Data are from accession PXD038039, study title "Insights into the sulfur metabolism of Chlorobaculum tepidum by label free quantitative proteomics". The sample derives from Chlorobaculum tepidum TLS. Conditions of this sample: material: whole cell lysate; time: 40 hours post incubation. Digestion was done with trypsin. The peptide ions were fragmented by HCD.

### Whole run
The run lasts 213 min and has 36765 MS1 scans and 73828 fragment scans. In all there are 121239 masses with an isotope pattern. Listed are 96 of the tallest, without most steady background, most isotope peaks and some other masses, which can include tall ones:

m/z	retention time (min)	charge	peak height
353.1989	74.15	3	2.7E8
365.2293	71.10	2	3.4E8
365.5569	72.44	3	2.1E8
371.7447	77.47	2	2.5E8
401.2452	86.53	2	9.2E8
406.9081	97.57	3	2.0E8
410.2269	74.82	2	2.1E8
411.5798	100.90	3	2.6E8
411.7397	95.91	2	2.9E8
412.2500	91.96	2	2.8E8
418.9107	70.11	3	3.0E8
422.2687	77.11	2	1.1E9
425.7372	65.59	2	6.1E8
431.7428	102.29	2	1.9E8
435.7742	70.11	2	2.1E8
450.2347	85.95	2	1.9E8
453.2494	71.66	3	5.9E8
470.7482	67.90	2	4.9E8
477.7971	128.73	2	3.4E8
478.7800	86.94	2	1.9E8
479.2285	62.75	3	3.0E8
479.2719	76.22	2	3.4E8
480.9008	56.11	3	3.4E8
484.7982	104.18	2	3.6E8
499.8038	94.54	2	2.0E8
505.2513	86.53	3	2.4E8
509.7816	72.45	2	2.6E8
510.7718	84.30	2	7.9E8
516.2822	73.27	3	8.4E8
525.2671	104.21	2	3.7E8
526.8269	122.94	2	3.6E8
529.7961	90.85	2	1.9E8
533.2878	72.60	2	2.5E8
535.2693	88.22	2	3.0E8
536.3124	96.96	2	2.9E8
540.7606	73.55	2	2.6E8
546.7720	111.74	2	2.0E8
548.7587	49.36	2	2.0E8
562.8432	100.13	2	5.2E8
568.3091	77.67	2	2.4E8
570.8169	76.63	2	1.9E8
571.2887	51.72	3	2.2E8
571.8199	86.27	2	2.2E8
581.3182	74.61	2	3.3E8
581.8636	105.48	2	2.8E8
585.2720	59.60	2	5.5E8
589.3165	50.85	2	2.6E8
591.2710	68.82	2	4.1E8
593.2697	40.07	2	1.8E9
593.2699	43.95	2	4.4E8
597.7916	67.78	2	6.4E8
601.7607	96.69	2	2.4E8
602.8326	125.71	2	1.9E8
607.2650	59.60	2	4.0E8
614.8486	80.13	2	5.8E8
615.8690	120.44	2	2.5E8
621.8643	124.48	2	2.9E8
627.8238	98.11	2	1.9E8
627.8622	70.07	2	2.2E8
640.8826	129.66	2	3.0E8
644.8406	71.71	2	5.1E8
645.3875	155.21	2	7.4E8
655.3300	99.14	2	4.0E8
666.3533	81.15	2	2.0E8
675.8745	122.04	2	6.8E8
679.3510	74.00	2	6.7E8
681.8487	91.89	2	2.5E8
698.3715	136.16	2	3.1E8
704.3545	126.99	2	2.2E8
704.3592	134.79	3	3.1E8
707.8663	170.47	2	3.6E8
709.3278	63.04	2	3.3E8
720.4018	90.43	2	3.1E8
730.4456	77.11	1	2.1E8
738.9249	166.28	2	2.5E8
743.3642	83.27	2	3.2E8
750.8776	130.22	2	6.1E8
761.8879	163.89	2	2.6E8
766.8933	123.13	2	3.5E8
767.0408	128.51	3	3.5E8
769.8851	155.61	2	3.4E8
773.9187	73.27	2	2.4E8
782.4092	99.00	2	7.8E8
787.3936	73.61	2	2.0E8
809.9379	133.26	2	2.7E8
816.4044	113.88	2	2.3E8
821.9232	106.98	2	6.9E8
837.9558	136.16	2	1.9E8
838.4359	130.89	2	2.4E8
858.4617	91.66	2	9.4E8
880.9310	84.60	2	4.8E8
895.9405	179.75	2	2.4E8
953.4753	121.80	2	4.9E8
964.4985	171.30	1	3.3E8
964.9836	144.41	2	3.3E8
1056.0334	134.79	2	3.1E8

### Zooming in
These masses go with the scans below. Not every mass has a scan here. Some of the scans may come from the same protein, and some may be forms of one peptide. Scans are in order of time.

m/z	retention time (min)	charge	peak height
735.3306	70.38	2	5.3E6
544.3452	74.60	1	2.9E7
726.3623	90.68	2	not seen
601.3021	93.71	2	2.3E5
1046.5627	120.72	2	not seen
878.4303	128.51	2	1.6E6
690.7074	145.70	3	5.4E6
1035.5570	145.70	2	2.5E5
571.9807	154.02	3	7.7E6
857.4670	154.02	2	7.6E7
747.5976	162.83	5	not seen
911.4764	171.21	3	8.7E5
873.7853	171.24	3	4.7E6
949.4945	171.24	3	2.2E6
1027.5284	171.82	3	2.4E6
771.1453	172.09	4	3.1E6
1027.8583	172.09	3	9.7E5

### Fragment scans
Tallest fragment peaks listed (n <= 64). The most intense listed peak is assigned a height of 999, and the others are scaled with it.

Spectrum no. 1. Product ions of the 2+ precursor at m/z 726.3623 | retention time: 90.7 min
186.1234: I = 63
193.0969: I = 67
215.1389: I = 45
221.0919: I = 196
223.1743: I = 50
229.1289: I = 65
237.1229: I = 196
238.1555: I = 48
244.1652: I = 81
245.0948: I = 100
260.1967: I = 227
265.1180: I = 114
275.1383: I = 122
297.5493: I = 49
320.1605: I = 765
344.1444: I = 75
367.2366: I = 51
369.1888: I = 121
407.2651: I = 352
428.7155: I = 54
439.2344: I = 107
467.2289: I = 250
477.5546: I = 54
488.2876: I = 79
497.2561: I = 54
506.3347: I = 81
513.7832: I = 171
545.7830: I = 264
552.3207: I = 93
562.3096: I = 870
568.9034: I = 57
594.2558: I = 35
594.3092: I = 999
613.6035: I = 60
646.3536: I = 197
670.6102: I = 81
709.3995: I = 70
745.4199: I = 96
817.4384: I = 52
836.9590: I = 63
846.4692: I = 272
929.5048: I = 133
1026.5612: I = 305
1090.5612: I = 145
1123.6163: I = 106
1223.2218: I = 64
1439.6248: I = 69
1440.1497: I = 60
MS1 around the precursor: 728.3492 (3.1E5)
Candidates: {"TYPPM(ox)TVSELAAR": 0.99}
Fragment assignments:
ion	m/z
y6	646.3536
y7	745.4199
y8	846.4692
y9^2	497.2561
y10	1090.5612
y10^2	545.7830
y11^2	594.3092
b2	265.1180
y2-17	229.1289
y9-64	929.5048
y10-64	1026.5612
y10-64^2	513.7832
y11-64	1123.6163
y11-64^2	562.3096
a2	237.1229

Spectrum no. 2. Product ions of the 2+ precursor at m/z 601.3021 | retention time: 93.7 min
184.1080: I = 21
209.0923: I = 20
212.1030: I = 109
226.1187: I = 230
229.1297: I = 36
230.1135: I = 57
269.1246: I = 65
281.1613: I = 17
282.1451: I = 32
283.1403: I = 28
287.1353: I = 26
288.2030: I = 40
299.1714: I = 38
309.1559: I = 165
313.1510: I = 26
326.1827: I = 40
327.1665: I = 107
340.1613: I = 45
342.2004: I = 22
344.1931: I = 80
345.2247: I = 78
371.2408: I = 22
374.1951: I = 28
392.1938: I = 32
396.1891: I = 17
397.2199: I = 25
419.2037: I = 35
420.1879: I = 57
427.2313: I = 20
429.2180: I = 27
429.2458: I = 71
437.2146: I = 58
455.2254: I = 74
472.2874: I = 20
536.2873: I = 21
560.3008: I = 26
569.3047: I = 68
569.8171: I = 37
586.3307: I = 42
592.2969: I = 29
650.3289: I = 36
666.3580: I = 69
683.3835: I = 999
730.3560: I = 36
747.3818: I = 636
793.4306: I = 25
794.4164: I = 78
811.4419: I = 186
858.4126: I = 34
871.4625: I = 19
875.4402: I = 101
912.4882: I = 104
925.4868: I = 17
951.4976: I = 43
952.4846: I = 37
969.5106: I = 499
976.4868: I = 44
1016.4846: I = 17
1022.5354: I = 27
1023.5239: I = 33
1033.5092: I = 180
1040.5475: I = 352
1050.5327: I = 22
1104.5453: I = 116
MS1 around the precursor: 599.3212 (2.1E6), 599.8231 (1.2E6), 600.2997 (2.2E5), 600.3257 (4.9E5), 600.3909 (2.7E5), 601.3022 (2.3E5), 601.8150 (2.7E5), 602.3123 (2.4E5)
Candidates: {"VERTYGSFSR": 0.60, "other": 0.40}
Fragment assignments:
ion	m/z
y3-17	392.1938
p-18^2	592.2969

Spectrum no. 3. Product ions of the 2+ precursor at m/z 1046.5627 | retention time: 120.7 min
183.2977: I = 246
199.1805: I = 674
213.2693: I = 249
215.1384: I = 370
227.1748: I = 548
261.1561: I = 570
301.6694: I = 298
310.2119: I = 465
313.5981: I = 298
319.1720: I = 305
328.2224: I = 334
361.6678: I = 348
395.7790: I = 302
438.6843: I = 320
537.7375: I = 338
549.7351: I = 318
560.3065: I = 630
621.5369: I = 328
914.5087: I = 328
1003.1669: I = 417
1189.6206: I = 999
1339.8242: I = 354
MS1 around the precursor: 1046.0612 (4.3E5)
Candidates: {"IITLEM(ox)GKPFSQAVAEVNK isolated at M+1": 0.90}
Fragment assignments:
ion	m/z
y2	261.1561
y5	560.3065
y11	1189.6206
b2	227.1748
b3	328.2224
b3-18	310.2119
a2	199.1805
int(IT)	215.1384

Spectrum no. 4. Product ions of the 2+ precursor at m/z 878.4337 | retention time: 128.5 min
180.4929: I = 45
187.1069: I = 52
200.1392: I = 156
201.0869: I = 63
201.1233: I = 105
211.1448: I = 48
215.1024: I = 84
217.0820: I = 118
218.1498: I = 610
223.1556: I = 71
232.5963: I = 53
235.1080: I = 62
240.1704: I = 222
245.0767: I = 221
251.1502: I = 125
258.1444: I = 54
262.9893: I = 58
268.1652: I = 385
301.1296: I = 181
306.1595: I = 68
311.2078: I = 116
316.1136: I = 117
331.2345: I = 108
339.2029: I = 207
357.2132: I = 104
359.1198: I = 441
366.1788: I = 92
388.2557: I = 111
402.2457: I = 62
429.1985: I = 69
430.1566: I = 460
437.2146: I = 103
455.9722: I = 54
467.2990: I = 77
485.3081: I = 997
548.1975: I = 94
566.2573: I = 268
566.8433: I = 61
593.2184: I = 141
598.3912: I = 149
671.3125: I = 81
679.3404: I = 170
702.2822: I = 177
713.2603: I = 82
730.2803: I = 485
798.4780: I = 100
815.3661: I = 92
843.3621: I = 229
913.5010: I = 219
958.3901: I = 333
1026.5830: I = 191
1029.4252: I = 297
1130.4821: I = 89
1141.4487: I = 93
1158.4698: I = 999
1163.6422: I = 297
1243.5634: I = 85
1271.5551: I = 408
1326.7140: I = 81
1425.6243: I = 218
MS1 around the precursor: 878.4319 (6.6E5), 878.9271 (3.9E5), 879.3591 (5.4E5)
Candidates: {"DENAYHLDAELPGIAK": 0.99}
Fragment assignments:
ion	m/z
y2	218.1498
y3	331.2345
y4	388.2557
y5	485.3081
y6	598.3912
y8	798.4780
y9	913.5010
y10	1026.5830
y11	1163.6422
y12	1326.7140
b2	245.0767
b3	359.1198
b4	430.1566
b5	593.2184
b6	730.2803
b7	843.3621
b8	958.3901
b9	1029.4252
b10	1158.4698
b11	1271.5551
b13	1425.6243
y2-18	200.1392
y2-17	201.1233
b10-17	1141.4487
a2	217.0820
a6	702.2822
a7	815.3661
a10	1130.4821
a11	1243.5634
int(AE)	201.0869
int(LP)	211.1448
int(HL-28)	223.1556
int(AY)	235.1080
int(HL)	251.1502
int(LPG)	268.1652
int(YH)	301.1296
int(DAE)	316.1136
int(PGIA)	339.2029
int(HLD)	366.1788
int(LDAE)	429.1985
int(HLDA)	437.2146

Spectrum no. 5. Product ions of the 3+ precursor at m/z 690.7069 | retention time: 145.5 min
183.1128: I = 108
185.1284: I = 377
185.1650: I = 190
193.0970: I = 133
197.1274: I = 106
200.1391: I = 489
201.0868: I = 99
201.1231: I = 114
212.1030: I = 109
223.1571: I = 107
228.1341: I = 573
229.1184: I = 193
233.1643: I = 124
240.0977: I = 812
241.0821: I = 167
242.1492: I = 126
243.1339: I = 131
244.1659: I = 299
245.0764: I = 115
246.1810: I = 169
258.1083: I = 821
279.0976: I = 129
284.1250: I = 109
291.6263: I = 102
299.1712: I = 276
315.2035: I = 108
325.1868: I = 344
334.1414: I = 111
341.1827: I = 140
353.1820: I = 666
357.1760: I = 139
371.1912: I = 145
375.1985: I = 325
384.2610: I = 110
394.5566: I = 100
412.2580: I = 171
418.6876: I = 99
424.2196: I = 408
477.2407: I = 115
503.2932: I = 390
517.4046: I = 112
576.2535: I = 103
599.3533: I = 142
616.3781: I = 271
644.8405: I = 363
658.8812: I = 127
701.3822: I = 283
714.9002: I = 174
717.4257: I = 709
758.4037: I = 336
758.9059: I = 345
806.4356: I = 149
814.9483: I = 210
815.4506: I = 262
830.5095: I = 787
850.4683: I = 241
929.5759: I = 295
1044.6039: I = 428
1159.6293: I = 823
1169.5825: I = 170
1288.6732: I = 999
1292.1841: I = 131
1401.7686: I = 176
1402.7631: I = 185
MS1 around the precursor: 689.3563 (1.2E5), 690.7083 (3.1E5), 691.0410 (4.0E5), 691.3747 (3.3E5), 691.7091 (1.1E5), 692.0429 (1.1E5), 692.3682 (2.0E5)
Candidates: {"EQIALNIEDDVLTIKAER": 0.99}
Fragment assignments:
ion	m/z
y3	375.1985
y4	503.2932
y5	616.3781
y6	717.4257
y7	830.5095
y8	929.5759
y9	1044.6039
y10	1159.6293
y11	1288.6732
y11^2	644.8405
y12	1401.7686
y12^2	701.3822
y13^2	758.4037
y14^2	814.9483
y15^2	850.4683
b2	258.1083
b3	371.1912
y5-17	599.3533
y14-17^2	806.4356
b2-18	240.0977
b2-17	241.0821
b3-18	353.1820
b4-18	424.2196
int(IA)	185.1284
int(KA)	200.1391
int(AE)	201.0868
int(LN)	228.1341
int(QI)	242.1492
int(IE)	243.1339
int(ED)	245.0764
int(ALN)	299.1712
int(NIE)	357.1760
int(IALN)	412.2580
y13^2 13C	758.9059
y14^2 13C	815.4506
y12 13C	1402.7631

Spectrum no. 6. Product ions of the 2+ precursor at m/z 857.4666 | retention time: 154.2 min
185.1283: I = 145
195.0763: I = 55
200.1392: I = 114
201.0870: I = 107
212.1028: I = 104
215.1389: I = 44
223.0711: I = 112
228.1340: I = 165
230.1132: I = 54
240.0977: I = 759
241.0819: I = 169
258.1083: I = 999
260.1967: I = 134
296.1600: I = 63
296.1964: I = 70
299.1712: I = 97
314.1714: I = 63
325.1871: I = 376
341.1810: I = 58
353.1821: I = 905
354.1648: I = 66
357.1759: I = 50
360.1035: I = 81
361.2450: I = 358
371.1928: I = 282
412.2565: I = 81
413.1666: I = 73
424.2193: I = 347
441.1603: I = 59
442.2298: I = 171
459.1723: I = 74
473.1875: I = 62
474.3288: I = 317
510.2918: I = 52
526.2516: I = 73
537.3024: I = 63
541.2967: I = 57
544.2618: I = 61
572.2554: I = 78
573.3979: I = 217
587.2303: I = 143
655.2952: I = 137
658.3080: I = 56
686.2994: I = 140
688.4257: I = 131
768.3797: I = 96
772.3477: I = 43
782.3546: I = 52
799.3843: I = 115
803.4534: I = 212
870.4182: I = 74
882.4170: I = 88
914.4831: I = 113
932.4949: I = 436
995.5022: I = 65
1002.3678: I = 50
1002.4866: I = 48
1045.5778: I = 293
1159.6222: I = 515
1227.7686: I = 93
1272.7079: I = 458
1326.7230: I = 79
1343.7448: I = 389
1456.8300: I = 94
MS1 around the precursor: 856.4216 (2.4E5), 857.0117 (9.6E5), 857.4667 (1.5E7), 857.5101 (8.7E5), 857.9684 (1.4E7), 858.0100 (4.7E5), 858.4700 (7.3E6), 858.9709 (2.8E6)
Relative to scan 5, this peptide measures about 356.18 Da lighter. Shared peaks include scan 5's b2 and b3. Shifted by that mass: that scan's y5 to 260.1967 (y2 here), y6 to 361.2450 (y3 here), y7 to 474.3288 (y4 here), y8 to 573.3979 (y5 here), y9 to 688.4257 (y6 here).
Candidates: {"EQIALNIEDDVLTIK": 0.99}
Fragment assignments:
ion	m/z
y2	260.1967
y3	361.2450
y4	474.3288
y5	573.3979
y6	688.4257
y7	803.4534
y8	932.4949
y9	1045.5778
y10	1159.6222
y11	1272.7079
y12	1343.7448
y13	1456.8300
b2	258.1083
b3	371.1928
b4	442.2298
y8-18	914.4831
y12-17	1326.7230
b2-18	240.0977
b2-17	241.0819
b3-18	353.1821
b3-17	354.1648
b4-18	424.2193
b5-18	537.3024
a2	230.1132
int(IA)	185.1283
int(LN-28)	200.1392
int(LT)	215.1389
int(LN)	228.1340
int(ALN)	299.1712
int(NIE)	357.1759
int(EDD)	360.1035
int(IALN)	412.2565
int(EDDV)	459.1723
int(IEDD)	473.1875

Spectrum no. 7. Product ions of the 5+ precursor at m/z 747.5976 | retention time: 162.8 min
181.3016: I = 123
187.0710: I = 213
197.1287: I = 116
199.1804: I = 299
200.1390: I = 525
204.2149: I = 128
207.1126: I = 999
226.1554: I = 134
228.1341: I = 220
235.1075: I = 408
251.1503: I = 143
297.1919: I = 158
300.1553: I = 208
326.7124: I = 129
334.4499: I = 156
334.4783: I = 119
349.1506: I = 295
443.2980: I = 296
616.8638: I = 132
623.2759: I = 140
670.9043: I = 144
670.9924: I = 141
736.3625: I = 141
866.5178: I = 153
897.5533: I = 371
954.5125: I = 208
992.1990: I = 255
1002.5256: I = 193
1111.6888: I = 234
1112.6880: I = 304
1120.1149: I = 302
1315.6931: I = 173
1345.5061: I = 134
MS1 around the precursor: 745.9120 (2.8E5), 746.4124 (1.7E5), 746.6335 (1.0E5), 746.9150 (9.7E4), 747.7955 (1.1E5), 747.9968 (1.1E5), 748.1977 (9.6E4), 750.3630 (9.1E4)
Candidates: {"SFNIGEIIDQEHIGATYDNGVLHVTLPKTQPAKK": 0.60, "other": 0.40}
Fragment assignments:
ion	m/z
y4	443.2980
y8	897.5533
y10	1111.6888
b2	235.1075
b3	349.1506
a2	207.1126
int(PAK)	297.1919
int(IGE)	300.1553
y10 13C	1112.6880

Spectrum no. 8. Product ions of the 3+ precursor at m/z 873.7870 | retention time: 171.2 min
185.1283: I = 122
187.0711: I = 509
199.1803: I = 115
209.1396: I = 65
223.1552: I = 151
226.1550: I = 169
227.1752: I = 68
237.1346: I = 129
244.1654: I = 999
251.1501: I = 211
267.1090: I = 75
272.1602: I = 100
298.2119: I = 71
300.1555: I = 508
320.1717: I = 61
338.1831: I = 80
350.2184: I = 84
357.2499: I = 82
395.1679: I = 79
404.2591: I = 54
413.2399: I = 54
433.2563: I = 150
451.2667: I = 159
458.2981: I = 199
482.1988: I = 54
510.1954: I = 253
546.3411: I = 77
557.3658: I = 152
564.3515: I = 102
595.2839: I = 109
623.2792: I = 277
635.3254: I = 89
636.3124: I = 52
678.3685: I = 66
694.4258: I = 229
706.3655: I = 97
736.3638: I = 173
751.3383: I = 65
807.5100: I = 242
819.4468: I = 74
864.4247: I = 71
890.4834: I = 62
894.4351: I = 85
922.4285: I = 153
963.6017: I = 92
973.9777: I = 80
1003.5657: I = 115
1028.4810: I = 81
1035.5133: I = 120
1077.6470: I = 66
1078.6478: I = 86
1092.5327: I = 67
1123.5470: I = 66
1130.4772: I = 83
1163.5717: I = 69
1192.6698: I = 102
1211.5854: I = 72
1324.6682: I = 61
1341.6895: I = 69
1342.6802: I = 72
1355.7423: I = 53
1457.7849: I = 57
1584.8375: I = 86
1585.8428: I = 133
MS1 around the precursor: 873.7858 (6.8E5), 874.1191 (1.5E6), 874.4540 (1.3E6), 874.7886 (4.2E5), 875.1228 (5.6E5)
Candidates: {"GEIIDQEHIGATYDNGVLHVTLPK": 0.99}
Fragment assignments:
ion	m/z
y2	244.1654
y3	357.2499
y4	458.2981
y5	557.3658
y6	694.4258
y7	807.5100
y7^2	404.2591
y9	963.6017
y10	1077.6470
y11	1192.6698
y12	1355.7423
y12^2	678.3685
y15	1584.8375
b2	187.0711
b3	300.1555
b4	413.2399
b8	922.4285
b9	1035.5133
b10	1092.5327
b11	1163.5717
y2-18	226.1550
b21-17^2	1123.5470
a3	272.1602
a8	894.4351
int(II-28)	199.1803
int(HV-28)	209.1396
int(HI-28)	223.1552
int(II)	227.1752
int(HV)	237.1346
int(HI)	251.1501
int(EH)	267.1090
int(HVT-18)	320.1717
int(HVT)	338.1831
int(VLH)	350.2184
int(QEH)	395.1679
int(LHVT)	451.2667
int(DQEH)	510.1954
y10 13C	1078.6478
y15 13C	1585.8428

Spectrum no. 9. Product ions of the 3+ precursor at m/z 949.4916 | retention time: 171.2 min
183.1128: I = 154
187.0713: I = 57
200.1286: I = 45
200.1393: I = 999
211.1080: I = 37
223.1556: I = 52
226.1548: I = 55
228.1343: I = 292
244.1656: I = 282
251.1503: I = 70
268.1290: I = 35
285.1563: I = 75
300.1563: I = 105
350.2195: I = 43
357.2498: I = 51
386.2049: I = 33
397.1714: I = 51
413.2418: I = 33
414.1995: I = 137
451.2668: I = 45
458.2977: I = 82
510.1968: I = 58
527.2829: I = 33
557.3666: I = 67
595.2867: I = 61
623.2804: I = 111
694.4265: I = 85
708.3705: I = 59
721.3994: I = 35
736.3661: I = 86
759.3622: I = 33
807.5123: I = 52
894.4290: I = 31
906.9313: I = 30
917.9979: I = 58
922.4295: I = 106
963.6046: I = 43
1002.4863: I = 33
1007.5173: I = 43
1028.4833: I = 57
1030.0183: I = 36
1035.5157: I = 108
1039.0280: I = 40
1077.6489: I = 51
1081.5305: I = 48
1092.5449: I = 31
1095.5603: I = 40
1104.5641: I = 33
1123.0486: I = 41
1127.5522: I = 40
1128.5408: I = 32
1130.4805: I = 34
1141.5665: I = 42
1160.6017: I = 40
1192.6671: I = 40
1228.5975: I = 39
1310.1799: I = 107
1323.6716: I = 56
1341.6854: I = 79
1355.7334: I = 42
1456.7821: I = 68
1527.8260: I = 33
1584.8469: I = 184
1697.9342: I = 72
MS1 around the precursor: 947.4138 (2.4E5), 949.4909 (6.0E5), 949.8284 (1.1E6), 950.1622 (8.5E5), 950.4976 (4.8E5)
Compared with scan 8, this peptide measures about 227.11 Da heavier. The two peak together, so the shorter may have broken off the longer in the ion source. The peaks in common include that scan's y5, y6, y7, y9, y10, y11, y12 and y15.
Candidates: {"NIGEIIDQEHIGATYDNGVLHVTLPK": 0.99}
Fragment assignments:
ion	m/z
y2	244.1656
y3	357.2498
y4	458.2977
y5	557.3666
y6	694.4265
y7	807.5123
y9	963.6046
y10	1077.6489
y11	1192.6671
y12	1355.7334
y13	1456.7821
y14	1527.8260
y15	1584.8469
y16	1697.9342
y17^2	917.9979
y21^2	1160.6017
y24^2	1310.1799
b2	228.1343
b3	285.1563
b4	414.1995
b5	527.2829
y2-18	226.1548
y20-17^2	1095.5603
b2-17	211.1080
b3-17	268.1290
b4-17	397.1714
b25-18^2	1341.6854
a2	200.1393
a4	386.2049
int(GE)	187.0713
int(HI-28)	223.1556
int(HI)	251.1503
int(IGE)	300.1563
int(VLH)	350.2195
int(IGEI)	413.2418
int(LHVT)	451.2668
int(DQEH)	510.1968

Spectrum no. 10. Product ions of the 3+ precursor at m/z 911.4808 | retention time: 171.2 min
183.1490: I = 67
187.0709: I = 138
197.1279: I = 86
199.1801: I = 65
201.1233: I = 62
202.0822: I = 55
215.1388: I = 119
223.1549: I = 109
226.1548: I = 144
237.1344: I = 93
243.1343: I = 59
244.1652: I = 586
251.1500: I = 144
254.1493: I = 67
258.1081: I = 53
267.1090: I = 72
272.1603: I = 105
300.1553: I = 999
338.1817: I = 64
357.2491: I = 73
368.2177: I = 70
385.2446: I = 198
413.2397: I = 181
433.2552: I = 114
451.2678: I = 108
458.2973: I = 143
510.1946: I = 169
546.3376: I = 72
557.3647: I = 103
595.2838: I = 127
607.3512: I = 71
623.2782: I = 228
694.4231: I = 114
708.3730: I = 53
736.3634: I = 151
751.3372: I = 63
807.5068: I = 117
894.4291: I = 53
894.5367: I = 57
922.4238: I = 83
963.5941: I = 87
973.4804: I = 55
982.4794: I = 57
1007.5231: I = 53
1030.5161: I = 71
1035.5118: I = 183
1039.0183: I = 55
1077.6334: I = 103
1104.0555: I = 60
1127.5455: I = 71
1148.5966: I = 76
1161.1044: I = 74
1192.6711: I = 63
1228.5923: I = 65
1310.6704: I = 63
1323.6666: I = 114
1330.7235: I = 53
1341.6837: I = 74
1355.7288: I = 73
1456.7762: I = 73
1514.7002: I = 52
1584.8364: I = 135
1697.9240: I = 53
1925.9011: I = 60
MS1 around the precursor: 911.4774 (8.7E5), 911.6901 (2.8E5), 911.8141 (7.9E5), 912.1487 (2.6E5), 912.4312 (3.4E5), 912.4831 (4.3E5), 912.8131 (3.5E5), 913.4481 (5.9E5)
Compared with scan 8, the neutral mass is about 113.08 Da heavier. The two peak together, so the shorter may have broken off the longer in the ion source. Recurring here: scan 8's y5, y6, y7, y9, y10, y11, y12 and y15. Shifted by that mass: that scan's b2 to 300.1553 (b3 here), b3 to 413.2397 (b4 here), b8 to 1035.5118 (b9 here), b9 to 1148.5966 (b10 here).
Candidates: {"IGEIIDQEHIGATYDNGVLHVTLPK": 0.99}
Fragment assignments:
ion	m/z
y2	244.1652
y3	357.2491
y4	458.2973
y5	557.3647
y6	694.4231
y7	807.5068
y9	963.5941
y10	1077.6334
y11	1192.6711
y12	1355.7288
y13	1456.7762
y15	1584.8364
y16	1697.9240
y20^2	1104.0555
b3	300.1553
b4	413.2397
b9	1035.5118
b10	1148.5966
y2-18	226.1548
a3	272.1603
a4	385.2446
int(GE)	187.0709
int(TL-18)	197.1279
int(VT)	201.1233
int(TL)	215.1388
int(HI-28)	223.1549
int(HV)	237.1344
int(EI)	243.1343
int(HI)	251.1500
int(QE)	258.1081
int(EH)	267.1090
int(HVT)	338.1817
int(LHVT)	451.2678
int(DQEH)	510.1946

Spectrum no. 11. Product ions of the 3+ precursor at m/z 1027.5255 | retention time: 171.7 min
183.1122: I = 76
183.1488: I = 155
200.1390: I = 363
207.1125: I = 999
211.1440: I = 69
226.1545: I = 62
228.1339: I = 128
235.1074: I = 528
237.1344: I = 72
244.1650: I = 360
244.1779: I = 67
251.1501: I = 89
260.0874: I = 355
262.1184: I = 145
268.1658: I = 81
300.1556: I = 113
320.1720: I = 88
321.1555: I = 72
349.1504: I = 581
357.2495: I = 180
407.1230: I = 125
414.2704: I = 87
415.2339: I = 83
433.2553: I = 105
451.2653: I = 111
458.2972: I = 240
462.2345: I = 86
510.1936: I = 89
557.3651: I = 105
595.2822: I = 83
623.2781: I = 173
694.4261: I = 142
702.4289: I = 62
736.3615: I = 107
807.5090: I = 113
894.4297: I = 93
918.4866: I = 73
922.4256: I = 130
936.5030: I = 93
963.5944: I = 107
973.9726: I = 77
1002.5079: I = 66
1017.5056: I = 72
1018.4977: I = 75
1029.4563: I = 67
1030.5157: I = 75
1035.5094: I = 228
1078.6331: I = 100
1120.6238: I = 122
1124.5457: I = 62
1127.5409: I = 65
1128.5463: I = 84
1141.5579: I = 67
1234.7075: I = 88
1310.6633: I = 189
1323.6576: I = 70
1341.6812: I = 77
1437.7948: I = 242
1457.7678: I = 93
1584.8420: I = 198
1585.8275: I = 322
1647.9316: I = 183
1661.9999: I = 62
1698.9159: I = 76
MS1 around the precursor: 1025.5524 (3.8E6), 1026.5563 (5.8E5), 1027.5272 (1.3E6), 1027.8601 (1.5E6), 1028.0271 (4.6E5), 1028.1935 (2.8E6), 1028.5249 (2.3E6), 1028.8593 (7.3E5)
Relative to scan 9, this peptide measures about 234.10 Da heavier. Recurring here: scan 9's y2, y3, y4, y5, y6, y7, y9 and y15. Moved by the same mass: that scan's b2 to 462.2345 (b4 here).
Candidates: {"SFNIGEIIDQEHIGATYDNGVLHVTLPK": 0.90}
Fragment assignments:
ion	m/z
y2	244.1650
y3	357.2495
y4	458.2972
y5	557.3651
y6	694.4261
y7	807.5090
y9	963.5944
y15	1584.8420
b2	235.1074
b3	349.1504
b4	462.2345
y2-18	226.1545
a2	207.1125
a3	321.1555
int(IGE)	300.1556
int(LHVT)	451.2653
int(DQEH)	510.1936

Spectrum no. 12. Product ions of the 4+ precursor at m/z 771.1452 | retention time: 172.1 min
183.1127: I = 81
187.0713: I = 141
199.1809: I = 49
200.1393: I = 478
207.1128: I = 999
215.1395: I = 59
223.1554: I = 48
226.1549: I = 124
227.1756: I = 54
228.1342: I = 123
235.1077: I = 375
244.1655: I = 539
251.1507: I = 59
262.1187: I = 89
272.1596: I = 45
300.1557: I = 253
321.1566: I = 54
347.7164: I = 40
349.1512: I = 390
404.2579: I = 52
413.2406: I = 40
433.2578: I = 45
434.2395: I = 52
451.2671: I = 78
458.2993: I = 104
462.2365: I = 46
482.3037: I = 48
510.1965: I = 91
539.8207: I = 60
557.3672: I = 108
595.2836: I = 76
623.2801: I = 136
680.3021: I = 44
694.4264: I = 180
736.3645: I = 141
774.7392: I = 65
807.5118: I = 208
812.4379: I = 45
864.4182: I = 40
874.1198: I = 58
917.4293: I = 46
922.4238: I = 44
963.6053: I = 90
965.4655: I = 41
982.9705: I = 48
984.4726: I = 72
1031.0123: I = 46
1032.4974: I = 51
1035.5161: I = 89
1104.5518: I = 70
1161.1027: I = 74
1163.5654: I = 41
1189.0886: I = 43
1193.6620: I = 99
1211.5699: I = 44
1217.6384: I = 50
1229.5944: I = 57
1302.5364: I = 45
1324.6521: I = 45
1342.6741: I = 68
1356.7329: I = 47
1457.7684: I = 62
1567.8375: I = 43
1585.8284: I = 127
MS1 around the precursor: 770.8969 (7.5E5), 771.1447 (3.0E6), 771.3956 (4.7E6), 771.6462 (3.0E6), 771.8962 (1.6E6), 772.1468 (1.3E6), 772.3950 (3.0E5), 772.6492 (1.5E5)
Against scan 11, this peptide measures about 1.00 Da heavier. The peaks in common include scan 11's b3, b4, y2, y4, y5, y6, y7 and y9. Shifted by that mass: scan 11's y15 to 1585.8284.
Candidates: {"SFNIGEIIDQEHIGATYDN(deam)GVLHVTLPK": 0.99}
Fragment assignments:
ion	m/z
y2	244.1655
y4	458.2993
y5	557.3672
y6	694.4264
y6^2	347.7164
y7	807.5118
y7^2	404.2579
y9	963.6053
y9^2	482.3037
y10^2	539.8207
y11	1193.6620
y12	1356.7329
y13	1457.7684
y15	1585.8284
y20^2	1104.5518
y21^2	1161.1027
y22^2	1217.6384
y24^3	874.1198
b2	235.1077
b3	349.1512
b4	462.2365
y2-18	226.1549
a2	207.1128
a3	321.1566
a4	434.2395
int(GE)	187.0713
int(II-28)	199.1809
int(NI-28)	200.1393
int(TL)	215.1395
int(HI-28)	223.1554
int(II)	227.1756
int(NI)	228.1342
int(HI)	251.1507
int(FN)	262.1187
int(IGE)	300.1557
int(IGEI)	413.2406
int(LHVT)	451.2671
int(DQEH)	510.1965

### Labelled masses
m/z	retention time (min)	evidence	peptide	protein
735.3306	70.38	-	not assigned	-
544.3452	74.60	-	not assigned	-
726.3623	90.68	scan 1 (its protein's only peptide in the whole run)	TYPPM(ox)TVSELAAR	site-specific DNA-methyltransferase (adenine-specific) (Q8KD95) (rests on one peptide)
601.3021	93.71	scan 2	VERTYGSFSR (uncertain)	Heat shock protein, HSP20 family (Q8KEP2), if the peptide is right
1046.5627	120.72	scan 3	IITLEM(ox)GKPFSQAVAEVNK isolated at M+1	Aldehyde dehydrogenase family protein (Q8KC53)
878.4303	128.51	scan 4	DENAYHLDAELPGIAK	Heat shock protein, HSP20 family (Q8KEP2)
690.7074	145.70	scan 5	EQIALNIEDDVLTIKAER	Heat shock protein, HSP20 family (Q8KEP2)
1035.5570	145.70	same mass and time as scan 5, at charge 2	EQIALNIEDDVLTIKAER	Heat shock protein, HSP20 family (Q8KEP2)
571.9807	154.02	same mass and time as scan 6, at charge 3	EQIALNIEDDVLTIK	Heat shock protein, HSP20 family (Q8KEP2)
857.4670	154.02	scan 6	EQIALNIEDDVLTIK	Heat shock protein, HSP20 family (Q8KEP2)
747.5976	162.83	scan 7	SFNIGEIIDQEHIGATYDNGVLHVTLPKTQPAKK (uncertain)	Heat shock protein, HSP20 family (Q8KEP2), if the peptide is right
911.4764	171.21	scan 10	IGEIIDQEHIGATYDNGVLHVTLPK	Heat shock protein, HSP20 family (Q8KEP2)
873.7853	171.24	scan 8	GEIIDQEHIGATYDNGVLHVTLPK	Heat shock protein, HSP20 family (Q8KEP2)
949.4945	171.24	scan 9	NIGEIIDQEHIGATYDNGVLHVTLPK	Heat shock protein, HSP20 family (Q8KEP2)
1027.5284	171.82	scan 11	SFNIGEIIDQEHIGATYDNGVLHVTLPK	Heat shock protein, HSP20 family (Q8KEP2)
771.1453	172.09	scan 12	SFNIGEIIDQEHIGATYDN(deam)GVLHVTLPK	Heat shock protein, HSP20 family (Q8KEP2)
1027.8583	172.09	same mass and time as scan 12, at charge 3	SFNIGEIIDQEHIGATYDN(deam)GVLHVTLPK	Heat shock protein, HSP20 family (Q8KEP2)

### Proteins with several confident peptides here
- Scans 4, 5, 6, 8, 9, 10, 11 and 12: 7 peptides of Heat shock protein, HSP20 family (CT0644, Q8KEP2). These scans cover residues 35-68 and 92-119 of its 132 residues. Scans 2 and 7 may belong here too.